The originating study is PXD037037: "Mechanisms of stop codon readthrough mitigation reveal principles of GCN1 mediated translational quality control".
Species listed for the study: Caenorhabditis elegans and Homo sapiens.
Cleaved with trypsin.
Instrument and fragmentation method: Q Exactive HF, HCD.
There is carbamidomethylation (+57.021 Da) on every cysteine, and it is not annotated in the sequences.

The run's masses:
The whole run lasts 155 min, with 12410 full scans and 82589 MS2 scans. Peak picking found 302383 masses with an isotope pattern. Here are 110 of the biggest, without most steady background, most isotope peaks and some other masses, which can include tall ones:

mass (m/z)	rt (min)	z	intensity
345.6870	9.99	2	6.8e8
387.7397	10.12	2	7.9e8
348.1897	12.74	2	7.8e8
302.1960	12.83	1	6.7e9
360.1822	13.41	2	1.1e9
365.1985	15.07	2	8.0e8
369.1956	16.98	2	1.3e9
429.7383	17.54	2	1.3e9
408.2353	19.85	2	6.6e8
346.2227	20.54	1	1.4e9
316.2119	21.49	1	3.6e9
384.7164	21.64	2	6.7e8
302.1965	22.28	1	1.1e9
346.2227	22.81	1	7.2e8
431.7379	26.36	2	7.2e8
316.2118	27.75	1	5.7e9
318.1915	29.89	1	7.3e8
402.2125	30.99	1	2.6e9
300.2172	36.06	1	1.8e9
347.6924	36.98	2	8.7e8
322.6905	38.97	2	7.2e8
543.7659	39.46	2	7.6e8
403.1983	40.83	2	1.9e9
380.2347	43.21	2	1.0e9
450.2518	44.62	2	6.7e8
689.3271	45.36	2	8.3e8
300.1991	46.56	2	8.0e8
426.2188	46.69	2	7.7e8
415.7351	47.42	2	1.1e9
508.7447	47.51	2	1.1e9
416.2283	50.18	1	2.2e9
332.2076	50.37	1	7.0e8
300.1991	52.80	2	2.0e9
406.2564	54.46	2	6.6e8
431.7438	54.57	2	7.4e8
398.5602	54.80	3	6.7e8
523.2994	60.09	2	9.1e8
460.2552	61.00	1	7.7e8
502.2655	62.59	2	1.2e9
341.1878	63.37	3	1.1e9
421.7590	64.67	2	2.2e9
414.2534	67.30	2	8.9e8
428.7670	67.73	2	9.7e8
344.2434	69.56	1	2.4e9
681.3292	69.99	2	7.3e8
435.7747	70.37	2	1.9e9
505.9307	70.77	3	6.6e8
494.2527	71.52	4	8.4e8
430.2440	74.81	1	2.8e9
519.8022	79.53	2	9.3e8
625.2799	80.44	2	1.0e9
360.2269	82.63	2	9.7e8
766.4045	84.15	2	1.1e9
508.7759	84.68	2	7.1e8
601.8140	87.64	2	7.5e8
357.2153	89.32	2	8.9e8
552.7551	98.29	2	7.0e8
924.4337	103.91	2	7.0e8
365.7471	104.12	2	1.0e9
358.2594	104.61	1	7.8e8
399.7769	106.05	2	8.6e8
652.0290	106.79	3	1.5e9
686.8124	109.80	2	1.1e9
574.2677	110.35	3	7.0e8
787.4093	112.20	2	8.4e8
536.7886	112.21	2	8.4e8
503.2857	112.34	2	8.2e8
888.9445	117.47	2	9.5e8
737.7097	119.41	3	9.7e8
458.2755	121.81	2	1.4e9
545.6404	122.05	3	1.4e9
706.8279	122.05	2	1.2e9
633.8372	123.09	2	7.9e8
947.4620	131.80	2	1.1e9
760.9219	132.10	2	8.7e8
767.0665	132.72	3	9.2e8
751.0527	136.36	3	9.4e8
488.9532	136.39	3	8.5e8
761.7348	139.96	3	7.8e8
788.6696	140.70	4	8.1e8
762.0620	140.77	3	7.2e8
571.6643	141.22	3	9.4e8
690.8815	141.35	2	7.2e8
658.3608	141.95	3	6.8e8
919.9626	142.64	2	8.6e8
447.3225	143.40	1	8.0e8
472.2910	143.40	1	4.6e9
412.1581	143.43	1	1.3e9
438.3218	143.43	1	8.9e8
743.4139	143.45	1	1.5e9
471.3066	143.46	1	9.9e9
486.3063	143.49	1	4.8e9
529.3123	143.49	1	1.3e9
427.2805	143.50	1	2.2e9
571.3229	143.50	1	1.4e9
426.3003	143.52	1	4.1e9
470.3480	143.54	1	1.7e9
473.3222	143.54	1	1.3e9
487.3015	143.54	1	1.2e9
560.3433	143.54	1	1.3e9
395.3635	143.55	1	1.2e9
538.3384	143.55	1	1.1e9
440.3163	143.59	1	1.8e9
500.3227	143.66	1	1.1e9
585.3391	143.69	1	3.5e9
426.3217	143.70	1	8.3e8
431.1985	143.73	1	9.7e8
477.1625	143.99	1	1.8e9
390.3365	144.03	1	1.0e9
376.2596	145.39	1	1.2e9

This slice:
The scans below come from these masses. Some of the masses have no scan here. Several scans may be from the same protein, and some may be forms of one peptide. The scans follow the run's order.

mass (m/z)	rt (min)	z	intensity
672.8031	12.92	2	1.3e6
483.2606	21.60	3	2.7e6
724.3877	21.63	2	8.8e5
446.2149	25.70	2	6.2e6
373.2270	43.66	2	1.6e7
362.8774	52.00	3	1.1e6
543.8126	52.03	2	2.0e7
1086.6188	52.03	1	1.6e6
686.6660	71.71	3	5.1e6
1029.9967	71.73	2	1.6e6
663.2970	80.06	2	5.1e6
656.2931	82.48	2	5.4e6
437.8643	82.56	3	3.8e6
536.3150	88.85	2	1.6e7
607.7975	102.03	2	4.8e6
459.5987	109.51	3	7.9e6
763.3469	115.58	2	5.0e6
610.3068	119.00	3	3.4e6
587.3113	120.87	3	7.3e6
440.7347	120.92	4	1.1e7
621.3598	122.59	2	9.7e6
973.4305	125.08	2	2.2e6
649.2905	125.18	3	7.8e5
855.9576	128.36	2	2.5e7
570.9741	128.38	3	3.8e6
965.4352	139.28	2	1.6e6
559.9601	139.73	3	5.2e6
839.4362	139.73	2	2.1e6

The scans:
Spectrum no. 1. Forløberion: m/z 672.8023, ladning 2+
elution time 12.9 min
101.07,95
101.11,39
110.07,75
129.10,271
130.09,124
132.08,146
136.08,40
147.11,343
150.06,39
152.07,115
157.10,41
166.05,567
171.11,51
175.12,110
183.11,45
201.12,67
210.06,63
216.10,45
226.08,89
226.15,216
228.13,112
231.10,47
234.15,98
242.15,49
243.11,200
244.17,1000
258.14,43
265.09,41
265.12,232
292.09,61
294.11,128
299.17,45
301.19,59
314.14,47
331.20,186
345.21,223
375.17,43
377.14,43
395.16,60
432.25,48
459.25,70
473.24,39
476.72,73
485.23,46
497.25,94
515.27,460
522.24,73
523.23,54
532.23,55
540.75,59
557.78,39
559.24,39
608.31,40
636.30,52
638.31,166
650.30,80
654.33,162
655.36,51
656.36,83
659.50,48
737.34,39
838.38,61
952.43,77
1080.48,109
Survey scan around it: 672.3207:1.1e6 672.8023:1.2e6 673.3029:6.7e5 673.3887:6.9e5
Possible sequences:
1. NQAAHQSTNQVM[Oxidation]: 99%
From: Alpha-mannosidase (aman-1, Q20829)
Fragment annotation:
101.07,95 imm. Q
101.11,39 ?
110.07,75 imm. H
129.10,271 ?
130.09,124 ?
132.08,146 ?
136.08,40 ?
147.11,343 ?
150.06,39 ?
152.07,115 ?
157.10,41 ?
166.05,567 y1
171.11,51 ?
175.12,110 ?
183.11,45 ?
201.12,67 y2-64
210.06,63 ?
216.10,45 ?
226.08,89 b2-17
226.15,216 ?
228.13,112 ?
231.10,47 ?
234.15,98 ?
242.15,49 ?
243.11,200 b2
244.17,1000 ?
258.14,43 ?
265.09,41 ?
265.12,232 y2
292.09,61 ?
294.11,128 ?
299.17,45 ?
301.19,59 ?
314.14,47 b3
331.20,186 ?
345.21,223 ?
375.17,43 y3-18
377.14,43 ?
395.16,60 ?
432.25,48 ?
459.25,70 ?
473.24,39 ?
476.72,73 b9^2
485.23,46 ?
497.25,94 ?
515.27,460 ?
522.24,73 b5
523.23,54 ?
532.23,55 b10-17^2
540.75,59 b10^2
557.78,39 ?
559.24,39 ?
608.31,40 ?
636.30,52 ?
638.31,166 ?
650.30,80 b6
654.33,162 ?
655.36,51 ?
656.36,83 ?
659.50,48 ?
737.34,39 ?
838.38,61 b8
952.43,77 b9
1080.48,109 b10

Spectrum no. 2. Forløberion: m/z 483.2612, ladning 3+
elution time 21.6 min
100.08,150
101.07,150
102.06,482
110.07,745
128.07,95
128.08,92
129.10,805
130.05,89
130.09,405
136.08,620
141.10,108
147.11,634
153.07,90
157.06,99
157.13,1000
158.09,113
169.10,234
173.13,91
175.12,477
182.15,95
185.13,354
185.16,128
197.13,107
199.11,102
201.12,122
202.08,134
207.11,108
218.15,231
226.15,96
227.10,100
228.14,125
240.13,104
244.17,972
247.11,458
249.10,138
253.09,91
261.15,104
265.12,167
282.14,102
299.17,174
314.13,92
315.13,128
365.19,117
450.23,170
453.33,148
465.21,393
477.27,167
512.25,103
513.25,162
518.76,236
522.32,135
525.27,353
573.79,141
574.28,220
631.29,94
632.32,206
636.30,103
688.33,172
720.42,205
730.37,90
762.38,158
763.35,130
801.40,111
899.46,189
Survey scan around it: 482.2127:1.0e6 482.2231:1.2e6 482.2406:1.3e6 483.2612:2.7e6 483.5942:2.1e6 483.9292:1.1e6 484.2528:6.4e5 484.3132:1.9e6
Possible sequences:
1. ALVQHHDAVTGTAK: 99%
From: Alpha-mannosidase (aman-1, Q20829)
Fragment annotation:
100.08,150 ?
101.07,150 imm. Q
102.06,482 ?
110.07,745 imm. H
128.07,95 ?
128.08,92 ?
129.10,805 y1-18
130.05,89 ?
130.09,405 y1-17
136.08,620 ?
141.10,108 ?
147.11,634 y1
153.07,90 ?
157.06,99 ?
157.13,1000 a2
158.09,113 ?
169.10,234 ?
173.13,91 ?
175.12,477 ?
182.15,95 ?
185.13,354 b2
185.16,128 ?
197.13,107 ?
199.11,102 ?
201.12,122 y2-17
202.08,134 ?
207.11,108 ?
218.15,231 y2
226.15,96 ?
227.10,100 ?
228.14,125 ?
240.13,104 ?
244.17,972 ?
247.11,458 ?
249.10,138 ?
253.09,91 ?
261.15,104 ?
265.12,167 ?
282.14,102 ?
299.17,174 ?
314.13,92 ?
315.13,128 ?
365.19,117 int VQH
450.23,170 y9^2
453.33,148 ?
465.21,393 ?
477.27,167 y5
512.25,103 ?
513.25,162 ?
518.76,236 y10^2
522.32,135 ?
525.27,353 ?
573.79,141 y11-18^2
574.28,220 y11-17^2
631.29,94 ?
632.32,206 y12^2
636.30,103 ?
688.33,172 ?
720.42,205 ?
730.37,90 ?
762.38,158 ?
763.35,130 ?
801.40,111 b7
899.46,189 y9

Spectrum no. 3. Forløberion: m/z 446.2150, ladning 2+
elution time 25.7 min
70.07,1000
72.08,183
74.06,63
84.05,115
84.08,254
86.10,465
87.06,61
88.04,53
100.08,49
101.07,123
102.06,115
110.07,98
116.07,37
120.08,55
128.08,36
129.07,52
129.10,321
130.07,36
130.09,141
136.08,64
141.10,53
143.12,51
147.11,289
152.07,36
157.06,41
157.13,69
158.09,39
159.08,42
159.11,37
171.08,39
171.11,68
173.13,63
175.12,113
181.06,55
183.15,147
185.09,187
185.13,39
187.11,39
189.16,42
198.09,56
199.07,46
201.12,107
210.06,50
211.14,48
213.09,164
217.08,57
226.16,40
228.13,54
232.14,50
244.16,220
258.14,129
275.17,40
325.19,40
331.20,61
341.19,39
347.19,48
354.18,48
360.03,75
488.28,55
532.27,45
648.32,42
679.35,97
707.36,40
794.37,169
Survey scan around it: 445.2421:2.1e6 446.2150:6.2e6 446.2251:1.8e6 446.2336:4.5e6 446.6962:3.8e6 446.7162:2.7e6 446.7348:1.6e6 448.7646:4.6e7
Possible sequences:
1. PDFSNSPK: 99%
From: Elongation factor Tu, mitochondrial (tufm-1, G5ECM6)
Fragment annotation:
70.07,1000 imm. P
72.08,183 ?
74.06,63 ?
84.05,115 ?
84.08,254 imm. K-17
86.10,465 ?
87.06,61 imm. N
88.04,53 imm. D
100.08,49 ?
101.07,123 ?
102.06,115 ?
110.07,98 ?
116.07,37 ?
120.08,55 imm. F
128.08,36 ?
129.07,52 ?
129.10,321 y1-18
130.07,36 ?
130.09,141 y1-17
136.08,64 ?
141.10,53 ?
143.12,51 ?
147.11,289 y1
152.07,36 ?
157.06,41 ?
157.13,69 ?
158.09,39 ?
159.08,42 ?
159.11,37 ?
171.08,39 ?
171.11,68 ?
173.13,63 ?
175.12,113 ?
181.06,55 ?
183.15,147 ?
185.09,187 a2
185.13,39 ?
187.11,39 ?
189.16,42 ?
198.09,56 ?
199.07,46 ?
201.12,107 ?
210.06,50 ?
211.14,48 ?
213.09,164 b2
217.08,57 ?
226.16,40 y2-18
228.13,54 ?
232.14,50 ?
244.16,220 y2
258.14,129 ?
275.17,40 ?
325.19,40 ?
331.20,61 y3
341.19,39 ?
347.19,48 ?
354.18,48 ?
360.03,75 ?
488.28,55 ?
532.27,45 y5
648.32,42 ?
679.35,97 y6
707.36,40 ?
794.37,169 y7

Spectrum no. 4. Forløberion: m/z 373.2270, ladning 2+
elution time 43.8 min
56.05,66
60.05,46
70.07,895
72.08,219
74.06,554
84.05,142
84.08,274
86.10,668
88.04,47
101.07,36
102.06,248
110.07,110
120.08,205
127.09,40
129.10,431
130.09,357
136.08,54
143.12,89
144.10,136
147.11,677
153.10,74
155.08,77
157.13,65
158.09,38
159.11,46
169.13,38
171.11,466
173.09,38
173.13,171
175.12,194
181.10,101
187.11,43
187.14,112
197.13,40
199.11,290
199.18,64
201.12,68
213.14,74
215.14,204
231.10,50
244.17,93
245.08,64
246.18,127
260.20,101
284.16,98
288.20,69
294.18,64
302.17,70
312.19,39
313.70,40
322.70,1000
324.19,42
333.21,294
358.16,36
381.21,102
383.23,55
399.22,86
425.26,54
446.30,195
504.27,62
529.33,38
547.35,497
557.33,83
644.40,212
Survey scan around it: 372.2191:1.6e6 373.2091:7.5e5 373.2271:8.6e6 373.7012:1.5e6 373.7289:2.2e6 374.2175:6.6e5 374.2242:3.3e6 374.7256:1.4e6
Possible sequences:
1. TPTLSVK: 99%
From: Alpha-mannosidase (aman-1, Q20829)
Fragment annotation:
56.05,66 ?
60.05,46 imm. S
70.07,895 imm. P
72.08,219 imm. V
74.06,554 a1
84.05,142 ?
84.08,274 imm. K-17
86.10,668 imm. L/I
88.04,47 ?
101.07,36 ?
102.06,248 ?
110.07,110 ?
120.08,205 ?
127.09,40 ?
129.10,431 y1-18
130.09,357 y1-17
136.08,54 ?
143.12,89 ?
144.10,136 ?
147.11,677 y1
153.10,74 ?
155.08,77 ?
157.13,65 ?
158.09,38 ?
159.11,46 int SV-28
169.13,38 ?
171.11,466 a2
173.09,38 ?
173.13,171 int LS-28
175.12,194 ?
181.10,101 b2-18
187.11,43 int SV
187.14,112 ?
197.13,40 ?
199.11,290 b2
199.18,64 ?
201.12,68 int LS
213.14,74 ?
215.14,204 y4-17^2
231.10,50 ?
244.17,93 ?
245.08,64 ?
246.18,127 y2
260.20,101 ?
284.16,98 int TLS-18
288.20,69 ?
294.18,64 int PTL-18
302.17,70 int TLS
312.19,39 int PTL
313.70,40 y6-18^2
322.70,1000 y6^2
324.19,42 ?
333.21,294 y3
358.16,36 ?
381.21,102 ?
383.23,55 ?
399.22,86 int PTLS
425.26,54 ?
446.30,195 y4
504.27,62 ?
529.33,38 y5-18
547.35,497 y5
557.33,83 ?
644.40,212 y6

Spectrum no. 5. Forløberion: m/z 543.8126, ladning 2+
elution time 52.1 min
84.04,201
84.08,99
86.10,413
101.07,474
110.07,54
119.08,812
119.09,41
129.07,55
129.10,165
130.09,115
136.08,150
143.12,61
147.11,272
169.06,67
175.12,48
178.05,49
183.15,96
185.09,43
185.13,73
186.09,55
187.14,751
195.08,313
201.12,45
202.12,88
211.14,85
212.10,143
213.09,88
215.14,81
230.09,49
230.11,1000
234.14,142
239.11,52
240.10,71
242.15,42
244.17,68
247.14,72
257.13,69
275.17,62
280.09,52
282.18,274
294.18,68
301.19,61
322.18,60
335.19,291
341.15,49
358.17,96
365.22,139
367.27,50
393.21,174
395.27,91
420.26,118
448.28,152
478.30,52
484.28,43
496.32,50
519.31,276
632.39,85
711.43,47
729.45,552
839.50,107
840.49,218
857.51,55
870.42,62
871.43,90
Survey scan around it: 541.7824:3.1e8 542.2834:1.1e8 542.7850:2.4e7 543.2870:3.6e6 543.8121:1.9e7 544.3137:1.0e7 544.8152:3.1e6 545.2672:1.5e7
Possible sequences:
1. TQQPIALTSK: 99%
From: Alpha-mannosidase (aman-1, Q20829)
Fragment annotation:
84.04,201 imm. Q-17
84.08,99 imm. K-17
86.10,413 imm. L/I
101.07,474 imm. Q
110.07,54 ?
119.08,812 ?
119.09,41 ?
129.07,55 ?
129.10,165 y1-18
130.09,115 y1-17
136.08,150 ?
143.12,61 ?
147.11,272 y1
169.06,67 ?
175.12,48 ?
178.05,49 ?
183.15,96 int PI-28
185.09,43 ?
185.13,73 int IA
186.09,55 ?
187.14,751 int LT-28
195.08,313 ?
201.12,45 ?
202.12,88 a2
211.14,85 int PI
212.10,143 b2-18
213.09,88 b2-17
215.14,81 int LT
230.09,49 ?
230.11,1000 b2
234.14,142 y2
239.11,52 ?
240.10,71 ?
242.15,42 ?
244.17,68 ?
247.14,72 ?
257.13,69 int QQ
275.17,62 ?
280.09,52 ?
282.18,274 int PIA
294.18,68 ?
301.19,61 ?
322.18,60 ?
335.19,291 y3
341.15,49 b3-17
358.17,96 b3
365.22,139 ?
367.27,50 ?
393.21,174 ?
395.27,91 int PIAL
420.26,118 y8-18^2
448.28,152 y4
478.30,52 ?
484.28,43 y9-18^2
496.32,50 int PIALT
519.31,276 y5
632.39,85 y6
711.43,47 y7-18
729.45,552 y7
839.50,107 y8-18
840.49,218 y8-17
857.51,55 y8
870.42,62 ?
871.43,90 ?

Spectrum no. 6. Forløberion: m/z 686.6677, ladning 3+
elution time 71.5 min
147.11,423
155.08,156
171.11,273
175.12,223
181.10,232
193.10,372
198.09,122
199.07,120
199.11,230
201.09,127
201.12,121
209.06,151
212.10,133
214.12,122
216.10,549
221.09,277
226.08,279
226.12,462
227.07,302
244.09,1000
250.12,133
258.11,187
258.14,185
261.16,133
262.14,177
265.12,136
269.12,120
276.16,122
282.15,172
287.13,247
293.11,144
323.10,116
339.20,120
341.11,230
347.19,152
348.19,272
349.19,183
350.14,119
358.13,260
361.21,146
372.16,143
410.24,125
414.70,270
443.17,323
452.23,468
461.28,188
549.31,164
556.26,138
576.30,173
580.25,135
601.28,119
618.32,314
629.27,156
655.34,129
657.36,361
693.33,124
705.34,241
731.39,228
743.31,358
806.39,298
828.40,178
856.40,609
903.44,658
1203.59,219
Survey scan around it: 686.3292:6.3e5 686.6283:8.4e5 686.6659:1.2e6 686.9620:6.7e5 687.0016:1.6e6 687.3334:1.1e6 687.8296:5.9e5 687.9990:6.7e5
Possible sequences:
1. YGEAAHNIPTTPTEDISNK: 99%
From: VWFA domain-containing protein (CELE_H02F09.3, O76602)
Fragment annotation:
147.11,423 y1
155.08,156 ?
171.11,273 ?
175.12,223 ?
181.10,232 ?
193.10,372 a2
198.09,122 ?
199.07,120 ?
199.11,230 ?
201.09,127 ?
201.12,121 ?
209.06,151 ?
212.10,133 ?
214.12,122 ?
216.10,549 ?
221.09,277 b2
226.08,279 ?
226.12,462 ?
227.07,302 ?
244.09,1000 ?
250.12,133 ?
258.11,187 ?
258.14,185 ?
261.16,133 y2
262.14,177 ?
265.12,136 ?
269.12,120 ?
276.16,122 ?
282.15,172 ?
287.13,247 ?
293.11,144 ?
323.10,116 ?
339.20,120 ?
341.11,230 ?
347.19,152 ?
348.19,272 y3
349.19,183 ?
350.14,119 b3
358.13,260 ?
361.21,146 ?
372.16,143 b7^2
410.24,125 ?
414.70,270 ?
443.17,323 int PTED
452.23,468 y8^2
461.28,188 y4
549.31,164 ?
556.26,138 int PTEDI
576.30,173 y5
580.25,135 ?
601.28,119 ?
618.32,314 ?
629.27,156 b6
655.34,129 ?
657.36,361 ?
693.33,124 ?
705.34,241 y6
731.39,228 ?
743.31,358 b7
806.39,298 y7
828.40,178 a8
856.40,609 b8
903.44,658 y8
1203.59,219 ?

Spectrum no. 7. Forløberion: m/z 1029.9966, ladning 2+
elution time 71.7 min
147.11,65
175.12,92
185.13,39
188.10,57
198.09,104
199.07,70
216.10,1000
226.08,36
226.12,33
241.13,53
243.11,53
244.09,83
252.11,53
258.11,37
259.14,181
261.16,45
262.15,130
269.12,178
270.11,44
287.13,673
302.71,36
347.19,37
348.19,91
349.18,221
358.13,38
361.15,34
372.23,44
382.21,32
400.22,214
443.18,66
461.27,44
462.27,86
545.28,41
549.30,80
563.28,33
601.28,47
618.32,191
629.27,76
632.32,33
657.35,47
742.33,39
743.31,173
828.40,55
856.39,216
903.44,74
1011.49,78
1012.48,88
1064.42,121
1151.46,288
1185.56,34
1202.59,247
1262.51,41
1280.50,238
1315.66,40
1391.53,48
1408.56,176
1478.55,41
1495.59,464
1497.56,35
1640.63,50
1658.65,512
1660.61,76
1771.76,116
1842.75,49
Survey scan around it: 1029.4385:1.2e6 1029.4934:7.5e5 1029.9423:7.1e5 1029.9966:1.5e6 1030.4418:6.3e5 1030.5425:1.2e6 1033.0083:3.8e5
Possible sequences:
1. YGEAAHNIPTTPTEDISNK selected as M+1: 90%
From: VWFA domain-containing protein (CELE_H02F09.3, O76602)
Fragment annotation:
147.11,65 y1
175.12,92 ?
185.13,39 ?
188.10,57 ?
198.09,104 ?
199.07,70 ?
216.10,1000 ?
226.08,36 ?
226.12,33 ?
241.13,53 ?
243.11,53 ?
244.09,83 ?
252.11,53 ?
258.11,37 ?
259.14,181 ?
261.16,45 y2
262.15,130 ?
269.12,178 ?
270.11,44 ?
287.13,673 ?
302.71,36 ?
347.19,37 ?
348.19,91 y3
349.18,221 ?
358.13,38 ?
361.15,34 ?
372.23,44 ?
382.21,32 ?
400.22,214 ?
443.18,66 ?
461.27,44 y4
462.27,86 ?
545.28,41 ?
549.30,80 ?
563.28,33 ?
601.28,47 ?
618.32,191 ?
629.27,76 b6
632.32,33 ?
657.35,47 ?
742.33,39 ?
743.31,173 b7
828.40,55 a8
856.39,216 b8
903.44,74 y8
1011.49,78 ?
1012.48,88 ?
1064.42,121 ?
1151.46,288 ?
1185.56,34 y11-17
1202.59,247 y11
1262.51,41 ?
1280.50,238 ?
1315.66,40 y12
1391.53,48 ?
1408.56,176 ?
1478.55,41 ?
1495.59,464 ?
1497.56,35 ?
1640.63,50 ?
1658.65,512 ?
1660.61,76 ?
1771.76,116 ?
1842.75,49 ?

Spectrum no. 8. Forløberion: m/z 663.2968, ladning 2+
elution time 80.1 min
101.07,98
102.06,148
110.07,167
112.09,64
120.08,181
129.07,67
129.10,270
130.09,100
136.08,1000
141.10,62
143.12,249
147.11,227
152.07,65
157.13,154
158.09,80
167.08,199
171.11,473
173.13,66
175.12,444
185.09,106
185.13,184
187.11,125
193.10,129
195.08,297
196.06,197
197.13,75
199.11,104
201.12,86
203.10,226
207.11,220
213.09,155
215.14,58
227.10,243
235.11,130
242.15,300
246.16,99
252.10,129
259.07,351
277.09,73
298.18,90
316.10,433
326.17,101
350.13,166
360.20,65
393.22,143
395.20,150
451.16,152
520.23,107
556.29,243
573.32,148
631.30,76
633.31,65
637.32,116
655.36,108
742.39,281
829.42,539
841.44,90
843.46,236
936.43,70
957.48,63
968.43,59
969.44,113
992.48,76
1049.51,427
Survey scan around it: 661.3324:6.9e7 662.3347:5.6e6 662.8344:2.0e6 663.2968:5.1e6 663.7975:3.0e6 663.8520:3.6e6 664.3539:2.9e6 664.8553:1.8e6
Possible sequences:
1. EM[Oxidation]GYSSVYFAR: 99%
From: Alpha-mannosidase (aman-1, Q20829)
Fragment annotation:
101.07,98 ?
102.06,148 a1
110.07,167 ?
112.09,64 imm. R-17
120.08,181 imm. F
129.07,67 ?
129.10,270 ?
130.09,100 ?
136.08,1000 imm. Y
141.10,62 ?
143.12,249 ?
147.11,227 ?
152.07,65 ?
157.13,154 ?
158.09,80 y1-17
167.08,199 ?
171.11,473 ?
173.13,66 ?
175.12,444 y1
185.09,106 ?
185.13,184 ?
187.11,125 int SV
193.10,129 ?
195.08,297 ?
196.06,197 ?
197.13,75 ?
199.11,104 ?
201.12,86 ?
203.10,226 ?
207.11,220 ?
213.09,155 b2-64
215.14,58 ?
227.10,243 ?
235.11,130 ?
242.15,300 ?
246.16,99 y2
252.10,129 ?
259.07,351 b2-18
277.09,73 b2
298.18,90 ?
316.10,433 b3-18
326.17,101 ?
350.13,166 ?
360.20,65 ?
393.22,143 y3
395.20,150 ?
451.16,152 ?
520.23,107 ?
556.29,243 y4
573.32,148 ?
631.30,76 parent-64^2
633.31,65 ?
637.32,116 ?
655.36,108 y5
742.39,281 y6
829.42,539 y7
841.44,90 ?
843.46,236 ?
936.43,70 ?
957.48,63 ?
968.43,59 ?
969.44,113 ?
992.48,76 y8
1049.51,427 y9

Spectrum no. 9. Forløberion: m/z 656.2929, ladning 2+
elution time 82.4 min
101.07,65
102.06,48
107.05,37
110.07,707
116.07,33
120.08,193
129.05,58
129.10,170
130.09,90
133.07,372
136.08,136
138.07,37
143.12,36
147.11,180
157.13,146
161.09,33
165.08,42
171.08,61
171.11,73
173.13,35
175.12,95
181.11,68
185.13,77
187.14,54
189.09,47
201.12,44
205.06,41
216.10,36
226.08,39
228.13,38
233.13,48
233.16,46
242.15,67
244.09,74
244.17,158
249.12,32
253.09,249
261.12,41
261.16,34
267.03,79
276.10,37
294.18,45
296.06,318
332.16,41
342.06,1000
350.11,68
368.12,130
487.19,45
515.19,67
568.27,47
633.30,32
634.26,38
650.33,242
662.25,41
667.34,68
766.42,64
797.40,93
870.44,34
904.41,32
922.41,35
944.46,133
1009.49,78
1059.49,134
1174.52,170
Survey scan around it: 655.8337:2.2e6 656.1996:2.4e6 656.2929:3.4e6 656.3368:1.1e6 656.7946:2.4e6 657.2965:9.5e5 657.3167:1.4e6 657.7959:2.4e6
Possible sequences:
1. HDDFFPYASGR: 99%
From: Alpha-mannosidase (aman-1, Q20829)
Fragment annotation:
101.07,65 ?
102.06,48 ?
107.05,37 ?
110.07,707 imm. H
116.07,33 ?
120.08,193 imm. F
129.05,58 ?
129.10,170 ?
130.09,90 ?
133.07,372 ?
136.08,136 imm. Y
138.07,37 ?
143.12,36 ?
147.11,180 ?
157.13,146 ?
161.09,33 ?
165.08,42 ?
171.08,61 ?
171.11,73 ?
173.13,35 ?
175.12,95 y1
181.11,68 ?
185.13,77 ?
187.14,54 ?
189.09,47 ?
201.12,44 ?
205.06,41 ?
216.10,36 int ASG
226.08,39 ?
228.13,38 ?
233.13,48 ?
233.16,46 ?
242.15,67 ?
244.09,74 ?
244.17,158 ?
249.12,32 ?
253.09,249 b2
261.12,41 ?
261.16,34 ?
267.03,79 ?
276.10,37 ?
294.18,45 ?
296.06,318 ?
332.16,41 int PYA
342.06,1000 ?
350.11,68 b3-18
368.12,130 b3
487.19,45 a4
515.19,67 b4
568.27,47 ?
633.30,32 y6-17
634.26,38 a5
650.33,242 y6
662.25,41 b5
667.34,68 ?
766.42,64 ?
797.40,93 y7
870.44,34 ?
904.41,32 ?
922.41,35 ?
944.46,133 y8
1009.49,78 ?
1059.49,134 y9
1174.52,170 y10

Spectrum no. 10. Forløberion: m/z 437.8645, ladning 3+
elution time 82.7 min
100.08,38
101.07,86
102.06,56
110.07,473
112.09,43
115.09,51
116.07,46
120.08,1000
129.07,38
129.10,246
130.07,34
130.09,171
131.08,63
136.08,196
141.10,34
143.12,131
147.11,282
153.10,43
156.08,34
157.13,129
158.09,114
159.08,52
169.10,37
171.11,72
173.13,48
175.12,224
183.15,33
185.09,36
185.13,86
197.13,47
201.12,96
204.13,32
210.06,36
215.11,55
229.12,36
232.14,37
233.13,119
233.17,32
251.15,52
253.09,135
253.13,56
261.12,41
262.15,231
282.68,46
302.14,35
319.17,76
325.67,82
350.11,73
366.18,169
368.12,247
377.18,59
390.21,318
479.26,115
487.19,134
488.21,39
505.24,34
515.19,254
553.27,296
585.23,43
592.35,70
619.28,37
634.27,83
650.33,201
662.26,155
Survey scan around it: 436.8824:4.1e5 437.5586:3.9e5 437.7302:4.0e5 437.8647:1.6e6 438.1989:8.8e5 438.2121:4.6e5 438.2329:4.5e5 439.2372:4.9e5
Same neutral mass as scan 9, at another charge and at about the same time. The peaks in common include that scan's b2, b3, b4, b5, y1 and y6.
Possible sequences:
1. HDDFFPYASGR: 99%
From: Alpha-mannosidase (aman-1, Q20829)
Fragment annotation:
100.08,38 ?
101.07,86 ?
102.06,56 ?
110.07,473 imm. H
112.09,43 imm. R-17
115.09,51 ?
116.07,46 ?
120.08,1000 imm. F
129.07,38 ?
129.10,246 ?
130.07,34 ?
130.09,171 ?
131.08,63 int AS-28
136.08,196 imm. Y
141.10,34 ?
143.12,131 ?
147.11,282 ?
153.10,43 ?
156.08,34 ?
157.13,129 ?
158.09,114 y1-17
159.08,52 int AS
169.10,37 ?
171.11,72 ?
173.13,48 ?
175.12,224 y1
183.15,33 ?
185.09,36 ?
185.13,86 ?
197.13,47 ?
201.12,96 ?
204.13,32 ?
210.06,36 ?
215.11,55 y2-17
229.12,36 ?
232.14,37 y2
233.13,119 int PY-28
233.17,32 ?
251.15,52 ?
253.09,135 b2
253.13,56 ?
261.12,41 int PY
262.15,231 ?
282.68,46 ?
302.14,35 y3-17
319.17,76 y3
325.67,82 y6^2
350.11,73 b3-18
366.18,169 ?
368.12,247 b3
377.18,59 ?
390.21,318 y4
479.26,115 ?
487.19,134 a4
488.21,39 b8-18^2
505.24,34 ?
515.19,254 b4
553.27,296 y5
585.23,43 ?
592.35,70 ?
619.28,37 ?
634.27,83 a5
650.33,201 y6
662.26,155 b5

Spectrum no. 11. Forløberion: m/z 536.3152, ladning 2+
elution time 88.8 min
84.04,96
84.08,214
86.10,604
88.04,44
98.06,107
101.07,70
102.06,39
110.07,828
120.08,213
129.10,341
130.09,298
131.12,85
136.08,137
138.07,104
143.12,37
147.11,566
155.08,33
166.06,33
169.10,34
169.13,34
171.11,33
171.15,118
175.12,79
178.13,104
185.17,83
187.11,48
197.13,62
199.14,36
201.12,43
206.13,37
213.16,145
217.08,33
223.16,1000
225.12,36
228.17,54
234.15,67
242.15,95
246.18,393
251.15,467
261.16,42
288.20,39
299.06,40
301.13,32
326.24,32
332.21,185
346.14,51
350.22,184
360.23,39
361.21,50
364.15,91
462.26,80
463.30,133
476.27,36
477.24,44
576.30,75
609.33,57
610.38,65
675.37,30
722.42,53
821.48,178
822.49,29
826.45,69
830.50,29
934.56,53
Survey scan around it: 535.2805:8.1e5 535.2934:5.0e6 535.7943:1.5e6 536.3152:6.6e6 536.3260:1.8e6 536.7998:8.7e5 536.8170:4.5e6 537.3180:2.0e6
Possible sequences:
1. HIVLFTDVK: 99%
From: Alpha-mannosidase (aman-1, Q20829)
Fragment annotation:
84.04,96 ?
84.08,214 imm. K-17
86.10,604 imm. L/I
88.04,44 imm. D
98.06,107 ?
101.07,70 ?
102.06,39 ?
110.07,828 imm. H
120.08,213 imm. F
129.10,341 y1-18
130.09,298 y1-17
131.12,85 ?
136.08,137 ?
138.07,104 ?
143.12,37 ?
147.11,566 y1
155.08,33 ?
166.06,33 ?
169.10,34 ?
169.13,34 ?
171.11,33 ?
171.15,118 ?
175.12,79 ?
178.13,104 ?
185.17,83 int IV-28
187.11,48 ?
197.13,62 ?
199.14,36 ?
201.12,43 ?
206.13,37 ?
213.16,145 int IV
217.08,33 int TD
223.16,1000 a2
225.12,36 ?
228.17,54 y2-18
234.15,67 ?
242.15,95 ?
246.18,393 y2
251.15,467 b2
261.16,42 int LF
288.20,39 ?
299.06,40 ?
301.13,32 ?
326.24,32 int IVL
332.21,185 b3-18
346.14,51 int FTD-18
350.22,184 b3
360.23,39 int VLF
361.21,50 y3
364.15,91 int FTD
462.26,80 y4
463.30,133 b4
476.27,36 ?
477.24,44 int LFTD
576.30,75 ?
609.33,57 y5
610.38,65 b5
675.37,30 ?
722.42,53 ?
821.48,178 y7
822.49,29 ?
826.45,69 b7
830.50,29 ?
934.56,53 y8

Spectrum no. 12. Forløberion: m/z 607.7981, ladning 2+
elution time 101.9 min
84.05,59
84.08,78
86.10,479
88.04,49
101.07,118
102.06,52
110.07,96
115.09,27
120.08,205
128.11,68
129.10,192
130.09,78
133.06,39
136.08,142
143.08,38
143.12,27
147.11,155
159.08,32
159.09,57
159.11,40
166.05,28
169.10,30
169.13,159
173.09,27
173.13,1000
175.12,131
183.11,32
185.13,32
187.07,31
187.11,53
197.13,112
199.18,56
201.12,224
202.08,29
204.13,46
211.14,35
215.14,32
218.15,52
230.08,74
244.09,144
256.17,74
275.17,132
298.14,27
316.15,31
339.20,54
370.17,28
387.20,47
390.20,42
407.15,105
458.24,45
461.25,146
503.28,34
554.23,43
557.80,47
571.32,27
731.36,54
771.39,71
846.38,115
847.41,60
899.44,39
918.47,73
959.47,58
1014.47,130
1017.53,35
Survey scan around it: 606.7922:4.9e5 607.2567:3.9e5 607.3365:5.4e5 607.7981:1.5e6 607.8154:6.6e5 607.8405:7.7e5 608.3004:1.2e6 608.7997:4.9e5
Possible sequences:
1. TVDQYFWGAK: 99%
From: Alpha-mannosidase (aman-1, Q20829)
Fragment annotation:
84.05,59 imm. Q-17
84.08,78 imm. K-17
86.10,479 ?
88.04,49 imm. D
101.07,118 imm. Q
102.06,52 ?
110.07,96 ?
115.09,27 ?
120.08,205 imm. F
128.11,68 ?
129.10,192 y1-18
130.09,78 y1-17
133.06,39 ?
136.08,142 imm. Y
143.08,38 ?
143.12,27 ?
147.11,155 y1
159.08,32 ?
159.09,57 imm. W
159.11,40 ?
166.05,28 ?
169.10,30 ?
169.13,159 ?
173.09,27 ?
173.13,1000 a2
175.12,131 ?
183.11,32 b2-18
185.13,32 ?
187.07,31 ?
187.11,53 ?
197.13,112 ?
199.18,56 ?
201.12,224 b2
202.08,29 ?
204.13,46 ?
211.14,35 ?
215.14,32 ?
218.15,52 y2
230.08,74 ?
244.09,144 int DQ
256.17,74 ?
275.17,132 y3
298.14,27 b3-18
316.15,31 b3
339.20,54 ?
370.17,28 ?
387.20,47 ?
390.20,42 ?
407.15,105 int DQY
458.24,45 ?
461.25,146 y4
503.28,34 ?
554.23,43 int DQYF
557.80,47 ?
571.32,27 ?
731.36,54 ?
771.39,71 y6
846.38,115 ?
847.41,60 ?
899.44,39 y7
918.47,73 ?
959.47,58 ?
1014.47,130 y8
1017.53,35 ?

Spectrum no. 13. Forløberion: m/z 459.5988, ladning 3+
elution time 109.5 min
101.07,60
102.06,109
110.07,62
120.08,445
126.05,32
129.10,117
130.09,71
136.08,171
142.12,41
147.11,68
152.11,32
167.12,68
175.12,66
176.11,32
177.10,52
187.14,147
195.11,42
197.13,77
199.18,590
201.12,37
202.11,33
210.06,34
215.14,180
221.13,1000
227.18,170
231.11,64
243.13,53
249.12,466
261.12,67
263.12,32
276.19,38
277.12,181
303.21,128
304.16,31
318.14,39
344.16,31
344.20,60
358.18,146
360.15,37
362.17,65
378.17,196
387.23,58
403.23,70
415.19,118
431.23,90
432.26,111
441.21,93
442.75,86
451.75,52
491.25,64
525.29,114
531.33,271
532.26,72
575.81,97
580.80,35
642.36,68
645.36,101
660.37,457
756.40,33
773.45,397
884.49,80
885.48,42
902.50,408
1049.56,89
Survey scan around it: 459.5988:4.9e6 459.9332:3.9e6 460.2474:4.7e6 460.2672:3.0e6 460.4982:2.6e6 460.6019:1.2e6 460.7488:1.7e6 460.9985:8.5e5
Possible sequences:
1. ILTFEIEVERK: 99%
From: Alpha-mannosidase (aman-1, Q20829)
Fragment annotation:
101.07,60 ?
102.06,109 imm. E
110.07,62 ?
120.08,445 imm. F
126.05,32 ?
129.10,117 y1-18
130.09,71 y1-17
136.08,171 ?
142.12,41 ?
147.11,68 y1
152.11,32 y2^2
167.12,68 ?
175.12,66 ?
176.11,32 ?
177.10,52 ?
187.14,147 int LT-28
195.11,42 ?
197.13,77 int LT-18
199.18,590 a2
201.12,37 ?
202.11,33 ?
210.06,34 ?
215.14,180 int LT
221.13,1000 int TF-28
227.18,170 b2
231.11,64 int TF-18
243.13,53 int EI
249.12,466 int TF
261.12,67 ?
263.12,32 ?
276.19,38 ?
277.12,181 int FE
303.21,128 y2
304.16,31 ?
318.14,39 ?
344.16,31 ?
344.20,60 ?
358.18,146 ?
360.15,37 int TFE-18
362.17,65 ?
378.17,196 int TFE
387.23,58 y6^2
403.23,70 ?
415.19,118 ?
431.23,90 ?
432.26,111 y3
441.21,93 ?
442.75,86 y7-18^2
451.75,52 y7^2
491.25,64 int LTFE
525.29,114 y8^2
531.33,271 y4
532.26,72 ?
575.81,97 y9^2
580.80,35 ?
642.36,68 y5-18
645.36,101 ?
660.37,457 y5
756.40,33 ?
773.45,397 y6
884.49,80 y7-18
885.48,42 y7-17
902.50,408 y7
1049.56,89 y8

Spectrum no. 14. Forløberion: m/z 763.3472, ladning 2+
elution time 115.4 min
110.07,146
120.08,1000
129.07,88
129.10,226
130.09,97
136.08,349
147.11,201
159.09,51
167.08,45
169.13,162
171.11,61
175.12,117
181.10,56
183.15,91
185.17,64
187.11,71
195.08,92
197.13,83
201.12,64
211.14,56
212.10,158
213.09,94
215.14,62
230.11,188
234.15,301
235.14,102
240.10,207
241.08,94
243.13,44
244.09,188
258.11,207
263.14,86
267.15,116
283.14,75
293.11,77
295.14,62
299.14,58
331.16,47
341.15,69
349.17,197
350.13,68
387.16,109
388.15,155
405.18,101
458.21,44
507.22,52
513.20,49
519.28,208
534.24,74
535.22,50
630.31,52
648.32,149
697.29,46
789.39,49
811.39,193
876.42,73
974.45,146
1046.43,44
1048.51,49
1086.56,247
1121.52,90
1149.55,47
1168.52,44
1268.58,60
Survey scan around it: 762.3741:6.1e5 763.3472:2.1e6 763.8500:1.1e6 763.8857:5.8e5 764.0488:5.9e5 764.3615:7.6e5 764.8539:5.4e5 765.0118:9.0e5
Possible sequences:
1. QEFFYYEGIDSK: 99%
From: Alpha-mannosidase (aman-1, Q20829)
Fragment annotation:
110.07,146 ?
120.08,1000 imm. F
129.07,88 ?
129.10,226 y1-18
130.09,97 y1-17
136.08,349 imm. Y
147.11,201 y1
159.09,51 ?
167.08,45 ?
169.13,162 ?
171.11,61 int GI
175.12,117 ?
181.10,56 ?
183.15,91 ?
185.17,64 ?
187.11,71 ?
195.08,92 ?
197.13,83 ?
201.12,64 ?
211.14,56 ?
212.10,158 ?
213.09,94 ?
215.14,62 ?
230.11,188 a2
234.15,301 y2
235.14,102 ?
240.10,207 b2-18
241.08,94 b2-17
243.13,44 ?
244.09,188 ?
258.11,207 b2
263.14,86 ?
267.15,116 int FF-28
283.14,75 ?
293.11,77 int YE
295.14,62 int FF
299.14,58 ?
331.16,47 y3-18
341.15,69 ?
349.17,197 y3
350.13,68 int YEG
387.16,109 b3-18
388.15,155 b3-17
405.18,101 b3
458.21,44 int FFY
507.22,52 ?
513.20,49 int YYEG
519.28,208 y5
534.24,74 b4-18
535.22,50 b4-17
630.31,52 y6-18
648.32,149 y6
697.29,46 b5-18
789.39,49 ?
811.39,193 y7
876.42,73 ?
974.45,146 y8
1046.43,44 b8-18
1048.51,49 ?
1086.56,247 ?
1121.52,90 y9
1149.55,47 ?
1168.52,44 ?
1268.58,60 y10
Apparently also in the isolation window: ENPVPLSWGVGEGGK/2 at m/z 763.39, with 244.09 b2 | 341.15 b3 | 789.39 y8 | 876.42 y9 | 1086.56 y11

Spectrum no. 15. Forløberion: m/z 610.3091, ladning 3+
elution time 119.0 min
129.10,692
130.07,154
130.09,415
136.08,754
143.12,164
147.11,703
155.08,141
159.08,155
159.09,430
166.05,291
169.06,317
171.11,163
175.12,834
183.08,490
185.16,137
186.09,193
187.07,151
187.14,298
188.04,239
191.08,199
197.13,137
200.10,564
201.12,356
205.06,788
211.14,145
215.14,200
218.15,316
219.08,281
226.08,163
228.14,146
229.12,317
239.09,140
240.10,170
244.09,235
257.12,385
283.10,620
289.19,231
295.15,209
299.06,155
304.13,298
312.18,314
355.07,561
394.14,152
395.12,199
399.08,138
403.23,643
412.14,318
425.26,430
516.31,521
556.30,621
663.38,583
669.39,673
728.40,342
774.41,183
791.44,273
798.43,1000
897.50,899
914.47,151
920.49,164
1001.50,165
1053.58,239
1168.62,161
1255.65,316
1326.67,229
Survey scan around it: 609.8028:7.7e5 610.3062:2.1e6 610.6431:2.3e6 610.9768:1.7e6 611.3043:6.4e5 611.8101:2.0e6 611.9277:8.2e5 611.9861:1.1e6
Possible sequences:
1. AQGM[Oxidation]VASDGVVEIMLHR: 99%
From: Alpha-mannosidase (aman-1, Q20829)
Fragment annotation:
129.10,692 ?
130.07,154 ?
130.09,415 ?
136.08,754 ?
143.12,164 ?
147.11,703 ?
155.08,141 ?
159.08,155 ?
159.09,430 ?
166.05,291 ?
169.06,317 ?
171.11,163 ?
175.12,834 y1
183.08,490 b2-17
185.16,137 ?
186.09,193 ?
187.07,151 ?
187.14,298 ?
188.04,239 ?
191.08,199 ?
197.13,137 ?
200.10,564 b2
201.12,356 ?
205.06,788 ?
211.14,145 ?
215.14,200 ?
218.15,316 ?
219.08,281 ?
226.08,163 ?
228.14,146 ?
229.12,317 ?
239.09,140 ?
240.10,170 b3-17
244.09,235 ?
257.12,385 b3
283.10,620 ?
289.19,231 ?
295.15,209 y2-17
299.06,155 ?
304.13,298 int GM[Oxidation]V
312.18,314 y2
355.07,561 ?
394.14,152 ?
395.12,199 ?
399.08,138 ?
403.23,643 ?
412.14,318 ?
425.26,430 y3
516.31,521 ?
556.30,621 y4
663.38,583 ?
669.39,673 y5
728.40,342 ?
774.41,183 ?
791.44,273 ?
798.43,1000 y6
897.50,899 y7
914.47,151 ?
920.49,164 ?
1001.50,165 ?
1053.58,239 y9
1168.62,161 y10
1255.65,316 y11
1326.67,229 ?

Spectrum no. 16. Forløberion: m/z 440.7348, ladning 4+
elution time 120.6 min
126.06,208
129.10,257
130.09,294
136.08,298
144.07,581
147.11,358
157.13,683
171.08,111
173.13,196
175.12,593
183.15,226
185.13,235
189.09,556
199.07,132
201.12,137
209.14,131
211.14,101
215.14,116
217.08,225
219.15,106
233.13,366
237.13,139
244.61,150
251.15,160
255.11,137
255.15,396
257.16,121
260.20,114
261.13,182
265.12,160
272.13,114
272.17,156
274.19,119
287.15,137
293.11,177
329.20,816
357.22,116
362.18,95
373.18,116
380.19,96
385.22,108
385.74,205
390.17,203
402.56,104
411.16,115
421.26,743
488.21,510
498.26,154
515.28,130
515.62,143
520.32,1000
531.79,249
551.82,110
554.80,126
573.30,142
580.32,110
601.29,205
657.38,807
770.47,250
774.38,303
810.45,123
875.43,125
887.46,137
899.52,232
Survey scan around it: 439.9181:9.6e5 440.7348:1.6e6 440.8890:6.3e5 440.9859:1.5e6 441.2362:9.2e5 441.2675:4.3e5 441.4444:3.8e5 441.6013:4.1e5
Possible sequences:
1. DTDRLPYEIHVFVR: 99%
From: Alpha-mannosidase (aman-1, Q20829)
Fragment annotation:
126.06,208 ?
129.10,257 ?
130.09,294 ?
136.08,298 imm. Y
144.07,581 ?
147.11,358 ?
157.13,683 ?
171.08,111 ?
173.13,196 ?
175.12,593 y1
183.15,226 int LP-28
185.13,235 ?
189.09,556 a2
199.07,132 b2-18
201.12,137 ?
209.14,131 int HV-28
211.14,101 int LP
215.14,116 ?
217.08,225 b2
219.15,106 ?
233.13,366 int PY-28
237.13,139 int HV
244.61,150 b4^2
251.15,160 int IH
255.11,137 ?
255.15,396 ?
257.16,121 y2-17
260.20,114 ?
261.13,182 int PY
265.12,160 int YE-28
272.13,114 int DR
272.17,156 ?
274.19,119 y2
287.15,137 ?
293.11,177 int YE
329.20,816 y5^2
357.22,116 ?
362.18,95 int EIH-18
373.18,116 int TDR
380.19,96 int EIH
385.22,108 int DRL
385.74,205 y6^2
390.17,203 int PYE
402.56,104 ?
411.16,115 ?
421.26,743 y3
488.21,510 b4
498.26,154 ?
515.28,130 y12^3
515.62,143 y12^3 M+1
520.32,1000 y4
531.79,249 y8^2
551.82,110 ?
554.80,126 ?
573.30,142 a5
580.32,110 y9^2
601.29,205 b5
657.38,807 y5
770.47,250 y6
774.38,303 ?
810.45,123 ?
875.43,125 ?
887.46,137 ?
899.52,232 y7

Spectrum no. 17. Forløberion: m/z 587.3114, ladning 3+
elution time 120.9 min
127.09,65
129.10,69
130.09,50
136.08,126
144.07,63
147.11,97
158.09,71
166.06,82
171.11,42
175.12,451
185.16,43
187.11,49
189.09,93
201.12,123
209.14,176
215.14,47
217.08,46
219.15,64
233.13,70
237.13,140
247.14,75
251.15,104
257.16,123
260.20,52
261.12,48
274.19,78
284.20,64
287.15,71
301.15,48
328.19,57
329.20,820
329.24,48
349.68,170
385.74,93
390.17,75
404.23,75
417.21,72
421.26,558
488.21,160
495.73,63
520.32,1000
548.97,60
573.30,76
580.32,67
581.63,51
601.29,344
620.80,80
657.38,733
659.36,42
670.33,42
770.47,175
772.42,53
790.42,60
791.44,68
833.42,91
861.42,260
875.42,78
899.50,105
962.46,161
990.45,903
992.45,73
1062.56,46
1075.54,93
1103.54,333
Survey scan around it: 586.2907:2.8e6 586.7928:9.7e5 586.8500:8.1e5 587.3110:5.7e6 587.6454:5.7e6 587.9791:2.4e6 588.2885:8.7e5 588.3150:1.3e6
The same neutral mass as scan 16, in a different charge state and at about the same time. The peaks in common include scan 16's y3, y4, y5, y5^2, y6, y6^2, y7 and y9^2.
Possible sequences:
1. DTDRLPYEIHVFVR: 99%
From: Alpha-mannosidase (aman-1, Q20829)
Fragment annotation:
127.09,65 ?
129.10,69 ?
130.09,50 ?
136.08,126 imm. Y
144.07,63 ?
147.11,97 ?
158.09,71 y1-17
166.06,82 ?
171.11,42 ?
175.12,451 y1
185.16,43 ?
187.11,49 ?
189.09,93 a2
201.12,123 ?
209.14,176 int HV-28
215.14,47 ?
217.08,46 b2
219.15,64 int VF-28
233.13,70 int PY-28
237.13,140 int HV
247.14,75 int VF
251.15,104 int IH
257.16,123 y2-17
260.20,52 ?
261.12,48 int PY
274.19,78 y2
284.20,64 ?
287.15,71 ?
301.15,48 b5^2
328.19,57 ?
329.20,820 y5^2
329.24,48 ?
349.68,170 b6^2
385.74,93 y6^2
390.17,75 int PYE
404.23,75 y3-17
417.21,72 ?
421.26,558 y3
488.21,160 b4
495.73,63 b8^2
520.32,1000 y4
548.97,60 y13^3
573.30,76 a5
580.32,67 y9^2
581.63,51 parent-17^3
601.29,344 b5
620.80,80 b10^2
657.38,733 y5
659.36,42 ?
670.33,42 b11^2
770.47,175 y6
772.42,53 y12^2
790.42,60 ?
791.44,68 ?
833.42,91 a7
861.42,260 b7
875.42,78 ?
899.50,105 y7
962.46,161 a8
990.45,903 b8
992.45,73 ?
1062.56,46 ?
1075.54,93 a9
1103.54,333 b9

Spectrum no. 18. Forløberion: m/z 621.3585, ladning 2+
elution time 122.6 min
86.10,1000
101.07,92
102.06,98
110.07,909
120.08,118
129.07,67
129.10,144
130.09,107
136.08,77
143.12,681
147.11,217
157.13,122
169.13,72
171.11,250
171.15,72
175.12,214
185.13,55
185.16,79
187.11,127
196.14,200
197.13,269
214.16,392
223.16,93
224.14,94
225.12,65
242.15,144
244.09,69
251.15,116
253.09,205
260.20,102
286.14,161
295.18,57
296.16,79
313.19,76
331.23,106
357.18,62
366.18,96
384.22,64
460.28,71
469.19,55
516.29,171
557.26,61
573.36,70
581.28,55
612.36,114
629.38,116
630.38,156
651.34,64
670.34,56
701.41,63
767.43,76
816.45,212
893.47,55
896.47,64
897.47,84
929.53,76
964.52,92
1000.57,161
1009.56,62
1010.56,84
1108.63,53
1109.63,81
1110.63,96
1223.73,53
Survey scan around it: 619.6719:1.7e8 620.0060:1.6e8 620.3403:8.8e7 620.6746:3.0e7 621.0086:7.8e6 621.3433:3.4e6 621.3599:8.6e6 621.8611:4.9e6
Possible sequences:
1. QLALDQLEAIK: 99%
From: VWFA domain-containing protein (CELE_H02F09.3, O76602)
Fragment annotation:
86.10,1000 imm. L/I
101.07,92 a1
102.06,98 imm. E
110.07,909 ?
120.08,118 ?
129.07,67 ?
129.10,144 y1-18
130.09,107 y1-17
136.08,77 ?
143.12,681 ?
147.11,217 y1
157.13,122 ?
169.13,72 ?
171.11,250 ?
171.15,72 ?
175.12,214 ?
185.13,55 ?
185.16,79 ?
187.11,127 ?
196.14,200 ?
197.13,269 ?
214.16,392 a2
223.16,93 ?
224.14,94 b2-18
225.12,65 b2-17
242.15,144 b2
244.09,69 ?
251.15,116 ?
253.09,205 ?
260.20,102 y2
286.14,161 ?
295.18,57 b3-18
296.16,79 b3-17
313.19,76 b3
331.23,106 y3
357.18,62 int LDQ
366.18,96 ?
384.22,64 ?
460.28,71 y4
469.19,55 ?
516.29,171 ?
557.26,61 ?
573.36,70 y5
581.28,55 ?
612.36,114 parent-18^2
629.38,116 ?
630.38,156 ?
651.34,64 b6-18
670.34,56 ?
701.41,63 y6
767.43,76 ?
816.45,212 y7
893.47,55 b8-18
896.47,64 ?
897.47,84 ?
929.53,76 y8
964.52,92 ?
1000.57,161 y9
1009.56,62 ?
1010.56,84 ?
1108.63,53 ?
1109.63,81 ?
1110.63,96 ?
1223.73,53 ?

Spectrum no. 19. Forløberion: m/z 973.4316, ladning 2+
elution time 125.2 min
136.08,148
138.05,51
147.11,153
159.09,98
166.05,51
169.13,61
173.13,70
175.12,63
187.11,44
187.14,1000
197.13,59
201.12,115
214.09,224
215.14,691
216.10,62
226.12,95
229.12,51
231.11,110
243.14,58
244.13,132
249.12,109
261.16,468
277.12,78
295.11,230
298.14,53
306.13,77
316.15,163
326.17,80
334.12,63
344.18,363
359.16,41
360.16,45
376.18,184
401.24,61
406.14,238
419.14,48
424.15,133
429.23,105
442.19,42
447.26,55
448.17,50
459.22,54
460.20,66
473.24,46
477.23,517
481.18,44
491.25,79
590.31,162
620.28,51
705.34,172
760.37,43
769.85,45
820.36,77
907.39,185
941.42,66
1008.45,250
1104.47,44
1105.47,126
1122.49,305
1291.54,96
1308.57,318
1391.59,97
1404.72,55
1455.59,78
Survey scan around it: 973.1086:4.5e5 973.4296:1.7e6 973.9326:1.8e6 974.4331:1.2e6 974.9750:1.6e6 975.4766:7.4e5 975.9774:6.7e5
Possible sequences:
1. TLEFM[Oxidation]WNTSDDITDNK: 99%
From: Alpha-mannosidase (aman-1, Q20829)
Fragment annotation:
136.08,148 ?
138.05,51 ?
147.11,153 y1
159.09,98 imm. W
166.05,51 ?
169.13,61 ?
173.13,70 ?
175.12,63 ?
187.11,44 ?
187.14,1000 a2
197.13,59 b2-18
201.12,115 int DI-28
214.09,224 ?
215.14,691 b2
216.10,62 int NT
226.12,95 ?
229.12,51 int DI
231.11,110 ?
243.14,58 int LE
244.13,132 y2-17
249.12,109 int EF-28
261.16,468 y2
277.12,78 int EF
295.11,230 int FM[Oxidation]
298.14,53 ?
306.13,77 int M[Oxidation]W-28
316.15,163 ?
326.17,80 b3-18
334.12,63 int M[Oxidation]W
344.18,363 b3
359.16,41 y3-17
360.16,45 ?
376.18,184 y3
401.24,61 ?
406.14,238 ?
419.14,48 int TSDD
424.15,133 ?
429.23,105 ?
442.19,42 ?
447.26,55 ?
448.17,50 int M[Oxidation]WN
459.22,54 y4-18
460.20,66 y4-17
473.24,46 b4-18
477.23,517 y4
481.18,44 ?
491.25,79 b4
590.31,162 y5
620.28,51 b5-18
705.34,172 y6
760.37,43 b6-64
769.85,45 ?
820.36,77 y7
907.39,185 y8
941.42,66 parent-64^2
1008.45,250 y9
1104.47,44 y10-18
1105.47,126 y10-17
1122.49,305 y10
1291.54,96 y11-17
1308.57,318 y11
1391.59,97 ?
1404.72,55 ?
1455.59,78 y12

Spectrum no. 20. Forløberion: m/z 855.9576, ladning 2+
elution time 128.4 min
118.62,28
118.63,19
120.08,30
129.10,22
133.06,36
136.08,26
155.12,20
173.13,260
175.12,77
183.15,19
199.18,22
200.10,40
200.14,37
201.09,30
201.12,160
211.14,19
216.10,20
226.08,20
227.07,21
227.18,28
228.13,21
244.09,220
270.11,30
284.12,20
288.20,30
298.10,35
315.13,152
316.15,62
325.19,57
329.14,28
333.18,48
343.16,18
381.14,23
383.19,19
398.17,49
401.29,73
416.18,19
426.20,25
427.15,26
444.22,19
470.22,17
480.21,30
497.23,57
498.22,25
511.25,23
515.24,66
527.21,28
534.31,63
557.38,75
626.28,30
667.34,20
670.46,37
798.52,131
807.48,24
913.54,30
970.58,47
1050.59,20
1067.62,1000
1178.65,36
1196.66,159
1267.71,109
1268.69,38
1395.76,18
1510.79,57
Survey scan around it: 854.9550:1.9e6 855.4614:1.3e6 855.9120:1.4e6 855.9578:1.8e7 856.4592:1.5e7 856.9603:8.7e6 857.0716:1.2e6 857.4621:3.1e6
Possible sequences:
1. TVDQAEPGDQLGVLLR: 99%
From: Elongation factor Tu, mitochondrial (tufm-1, G5ECM6)
Fragment annotation:
118.62,28 ?
118.63,19 ?
120.08,30 ?
129.10,22 ?
133.06,36 ?
136.08,26 ?
155.12,20 ?
173.13,260 a2
175.12,77 y1
183.15,19 ?
199.18,22 int LL-28
200.10,40 int QA
200.14,37 ?
201.09,30 int AE
201.12,160 b2
211.14,19 ?
216.10,20 int DQ-28
226.08,20 ?
227.07,21 ?
227.18,28 int LL
228.13,21 ?
244.09,220 int DQ
270.11,30 int PGD
284.12,20 int EPG
288.20,30 y2
298.10,35 ?
315.13,152 int DQA
316.15,62 b3
325.19,57 ?
329.14,28 int QAE
333.18,48 ?
343.16,18 int VDQ
381.14,23 ?
383.19,19 ?
398.17,49 int PGDQ
401.29,73 y3
416.18,19 ?
426.20,25 b4-18
427.15,26 ?
444.22,19 ?
470.22,17 ?
480.21,30 ?
497.23,57 b5-18
498.22,25 b5-17
511.25,23 int PGDQL
515.24,66 b5
527.21,28 ?
534.31,63 y10^2
557.38,75 y5
626.28,30 b6-18
667.34,20 ?
670.46,37 y6
798.52,131 y7
807.48,24 ?
913.54,30 y8
970.58,47 y9
1050.59,20 y10-17
1067.62,1000 y10
1178.65,36 y11-18
1196.66,159 y11
1267.71,109 y12
1268.69,38 ?
1395.76,18 y13
1510.79,57 y14

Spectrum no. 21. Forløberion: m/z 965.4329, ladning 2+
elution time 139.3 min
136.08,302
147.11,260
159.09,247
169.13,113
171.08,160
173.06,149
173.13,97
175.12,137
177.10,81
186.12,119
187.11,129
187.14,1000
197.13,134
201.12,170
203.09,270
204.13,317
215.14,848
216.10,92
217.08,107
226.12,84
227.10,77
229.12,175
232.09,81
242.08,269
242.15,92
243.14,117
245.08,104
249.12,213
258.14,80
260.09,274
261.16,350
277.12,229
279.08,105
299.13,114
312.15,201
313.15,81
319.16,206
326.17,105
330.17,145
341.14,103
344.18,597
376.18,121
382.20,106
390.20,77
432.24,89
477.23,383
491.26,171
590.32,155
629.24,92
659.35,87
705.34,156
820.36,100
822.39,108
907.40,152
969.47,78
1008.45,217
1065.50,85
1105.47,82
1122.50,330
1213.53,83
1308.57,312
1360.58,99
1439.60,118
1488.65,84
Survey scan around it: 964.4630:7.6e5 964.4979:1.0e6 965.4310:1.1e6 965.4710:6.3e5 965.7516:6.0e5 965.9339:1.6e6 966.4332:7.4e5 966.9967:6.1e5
Against scan 19, this peptide measures about 16.00 Da lighter. Shared peaks include scan 19's y4, y5, y6, y7, y8, y9, y10 and y11. Moved by the same mass: that scan's y12 to 1439.60.
Possible sequences:
1. TLEFMWNTSDDITDNK: 99%
From: Alpha-mannosidase (aman-1, Q20829)
Fragment annotation:
136.08,302 ?
147.11,260 y1
159.09,247 imm. W
169.13,113 ?
171.08,160 ?
173.06,149 ?
173.13,97 ?
175.12,137 ?
177.10,81 ?
186.12,119 ?
187.11,129 ?
187.14,1000 a2
197.13,134 b2-18
201.12,170 int DI-28
203.09,270 ?
204.13,317 ?
215.14,848 b2
216.10,92 int NT
217.08,107 int TD
226.12,84 ?
227.10,77 ?
229.12,175 int DI
232.09,81 ?
242.08,269 ?
242.15,92 ?
243.14,117 int LE
245.08,104 ?
249.12,213 int EF-28
258.14,80 ?
260.09,274 ?
261.16,350 y2
277.12,229 int EF
279.08,105 ?
299.13,114 ?
312.15,201 int DIT-18
313.15,81 ?
319.16,206 ?
326.17,105 b3-18
330.17,145 int DIT
341.14,103 ?
344.18,597 b3
376.18,121 y3
382.20,106 ?
390.20,77 int LEF
432.24,89 ?
477.23,383 y4
491.26,171 b4
590.32,155 y5
629.24,92 ?
659.35,87 ?
705.34,156 y6
820.36,100 y7
822.39,108 ?
907.40,152 y8
969.47,78 ?
1008.45,217 y9
1065.50,85 ?
1105.47,82 y10-17
1122.50,330 y10
1213.53,83 ?
1308.57,312 y11
1360.58,99 ?
1439.60,118 y12
1488.65,84 ?

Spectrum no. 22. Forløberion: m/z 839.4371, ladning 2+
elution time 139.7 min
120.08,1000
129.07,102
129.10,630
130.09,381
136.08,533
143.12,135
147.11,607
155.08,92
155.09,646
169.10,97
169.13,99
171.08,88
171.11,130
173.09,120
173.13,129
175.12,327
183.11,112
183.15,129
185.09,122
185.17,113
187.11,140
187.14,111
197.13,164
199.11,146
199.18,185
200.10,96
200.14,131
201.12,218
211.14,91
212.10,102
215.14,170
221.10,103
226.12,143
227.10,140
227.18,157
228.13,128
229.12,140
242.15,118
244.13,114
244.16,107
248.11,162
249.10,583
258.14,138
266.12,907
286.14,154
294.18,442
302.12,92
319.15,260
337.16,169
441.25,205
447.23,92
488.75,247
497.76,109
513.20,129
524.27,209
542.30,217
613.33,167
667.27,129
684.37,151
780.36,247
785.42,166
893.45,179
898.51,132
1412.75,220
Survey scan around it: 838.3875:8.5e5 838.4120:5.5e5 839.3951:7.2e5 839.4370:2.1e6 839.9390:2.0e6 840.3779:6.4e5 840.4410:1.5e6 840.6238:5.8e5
Possible sequences:
1. HQAGSDALLTAATFFK: 99%
From: CCR4-NOT transcription complex subunit 7 (ccf-1, Q17345)
Fragment annotation:
120.08,1000 imm. F
129.07,102 int AG
129.10,630 y1-18
130.09,381 y1-17
136.08,533 ?
143.12,135 ?
147.11,607 y1
155.08,92 int TA-18
155.09,646 ?
169.10,97 ?
169.13,99 ?
171.08,88 ?
171.11,130 ?
173.09,120 int TA
173.13,129 ?
175.12,327 ?
183.11,112 ?
183.15,129 ?
185.09,122 ?
185.17,113 ?
187.11,140 ?
187.14,111 int LT-28
197.13,164 int LT-18
199.11,146 ?
199.18,185 int LL-28
200.10,96 int QA
200.14,131 ?
201.12,218 ?
211.14,91 ?
212.10,102 ?
215.14,170 int LT
221.10,103 ?
226.12,143 int TAA-18
227.10,140 ?
227.18,157 int LL
228.13,128 ?
229.12,140 ?
242.15,118 ?
244.13,114 int TAA
244.16,107 ?
248.11,162 b2-18
249.10,583 b2-17
258.14,138 ?
266.12,907 b2
286.14,154 ?
294.18,442 y2
302.12,92 ?
319.15,260 b3-18
337.16,169 b3
441.25,205 y3
447.23,92 b9^2
488.75,247 b10-18^2
497.76,109 b10^2
513.20,129 ?
524.27,209 b11-18^2
542.30,217 y4
613.33,167 y5
667.27,129 b7
684.37,151 y6
780.36,247 b8
785.42,166 y7
893.45,179 b9
898.51,132 y8
1412.75,220 y14

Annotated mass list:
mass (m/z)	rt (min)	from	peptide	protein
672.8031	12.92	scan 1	NQAAHQSTNQVM[Oxidation]	aman-1
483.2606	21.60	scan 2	ALVQHHDAVTGTAK	aman-1
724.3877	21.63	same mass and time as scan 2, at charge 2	ALVQHHDAVTGTAK	aman-1
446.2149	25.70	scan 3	PDFSNSPK	tufm-1
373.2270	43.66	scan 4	TPTLSVK	aman-1
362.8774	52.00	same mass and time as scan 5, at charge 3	TQQPIALTSK	aman-1
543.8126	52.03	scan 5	TQQPIALTSK	aman-1
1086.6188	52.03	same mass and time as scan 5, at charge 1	TQQPIALTSK	aman-1
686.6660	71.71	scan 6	YGEAAHNIPTTPTEDISNK	VWFA domain-containing protein (O76602)
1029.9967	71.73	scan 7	YGEAAHNIPTTPTEDISNK selected as M+1	VWFA domain-containing protein (O76602)
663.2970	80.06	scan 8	EM[Oxidation]GYSSVYFAR	aman-1
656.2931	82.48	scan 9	HDDFFPYASGR	aman-1
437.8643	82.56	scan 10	HDDFFPYASGR	aman-1
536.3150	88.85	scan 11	HIVLFTDVK	aman-1
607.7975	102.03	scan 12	TVDQYFWGAK	aman-1
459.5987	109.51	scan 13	ILTFEIEVERK	aman-1
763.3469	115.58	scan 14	QEFFYYEGIDSK	aman-1
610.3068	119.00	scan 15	AQGM[Oxidation]VASDGVVEIMLHR	aman-1
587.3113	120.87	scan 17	DTDRLPYEIHVFVR	aman-1
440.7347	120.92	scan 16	DTDRLPYEIHVFVR	aman-1
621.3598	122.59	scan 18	QLALDQLEAIK	VWFA domain-containing protein (O76602)
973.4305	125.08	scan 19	TLEFM[Oxidation]WNTSDDITDNK	aman-1
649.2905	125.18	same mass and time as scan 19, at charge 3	TLEFM[Oxidation]WNTSDDITDNK	aman-1
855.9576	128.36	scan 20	TVDQAEPGDQLGVLLR	tufm-1
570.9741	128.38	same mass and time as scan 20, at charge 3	TVDQAEPGDQLGVLLR	tufm-1
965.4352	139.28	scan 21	TLEFMWNTSDDITDNK	aman-1
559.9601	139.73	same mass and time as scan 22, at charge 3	HQAGSDALLTAATFFK	ccf-1
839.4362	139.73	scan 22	HQAGSDALLTAATFFK	ccf-1

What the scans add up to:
- Scans 1, 2, 4, 5, 8, 9, 10, 11, 12, 13, 14, 15, 16, 17, 19 and 21: 13 peptides of Alpha-mannosidase (aman-1, Q20829). These scans cover residues 53-62, 183-193, 207-222, 274-285, 337-354, 407-420, 528-541, 606-617, 631-640, 765-781, 811-819 and 941-951 of its 955 residues.
- Scans 3 and 20: 2 peptides of Elongation factor Tu, mitochondrial (tufm-1, G5ECM6). These scans cover residues 310-325 and 477-484 of its 496 residues.
- Scans 6, 7 and 18: 2 peptides of VWFA domain-containing protein (CELE_H02F09.3, O76602). These scans cover residues 114-124 and 198-216 of its 1275 residues.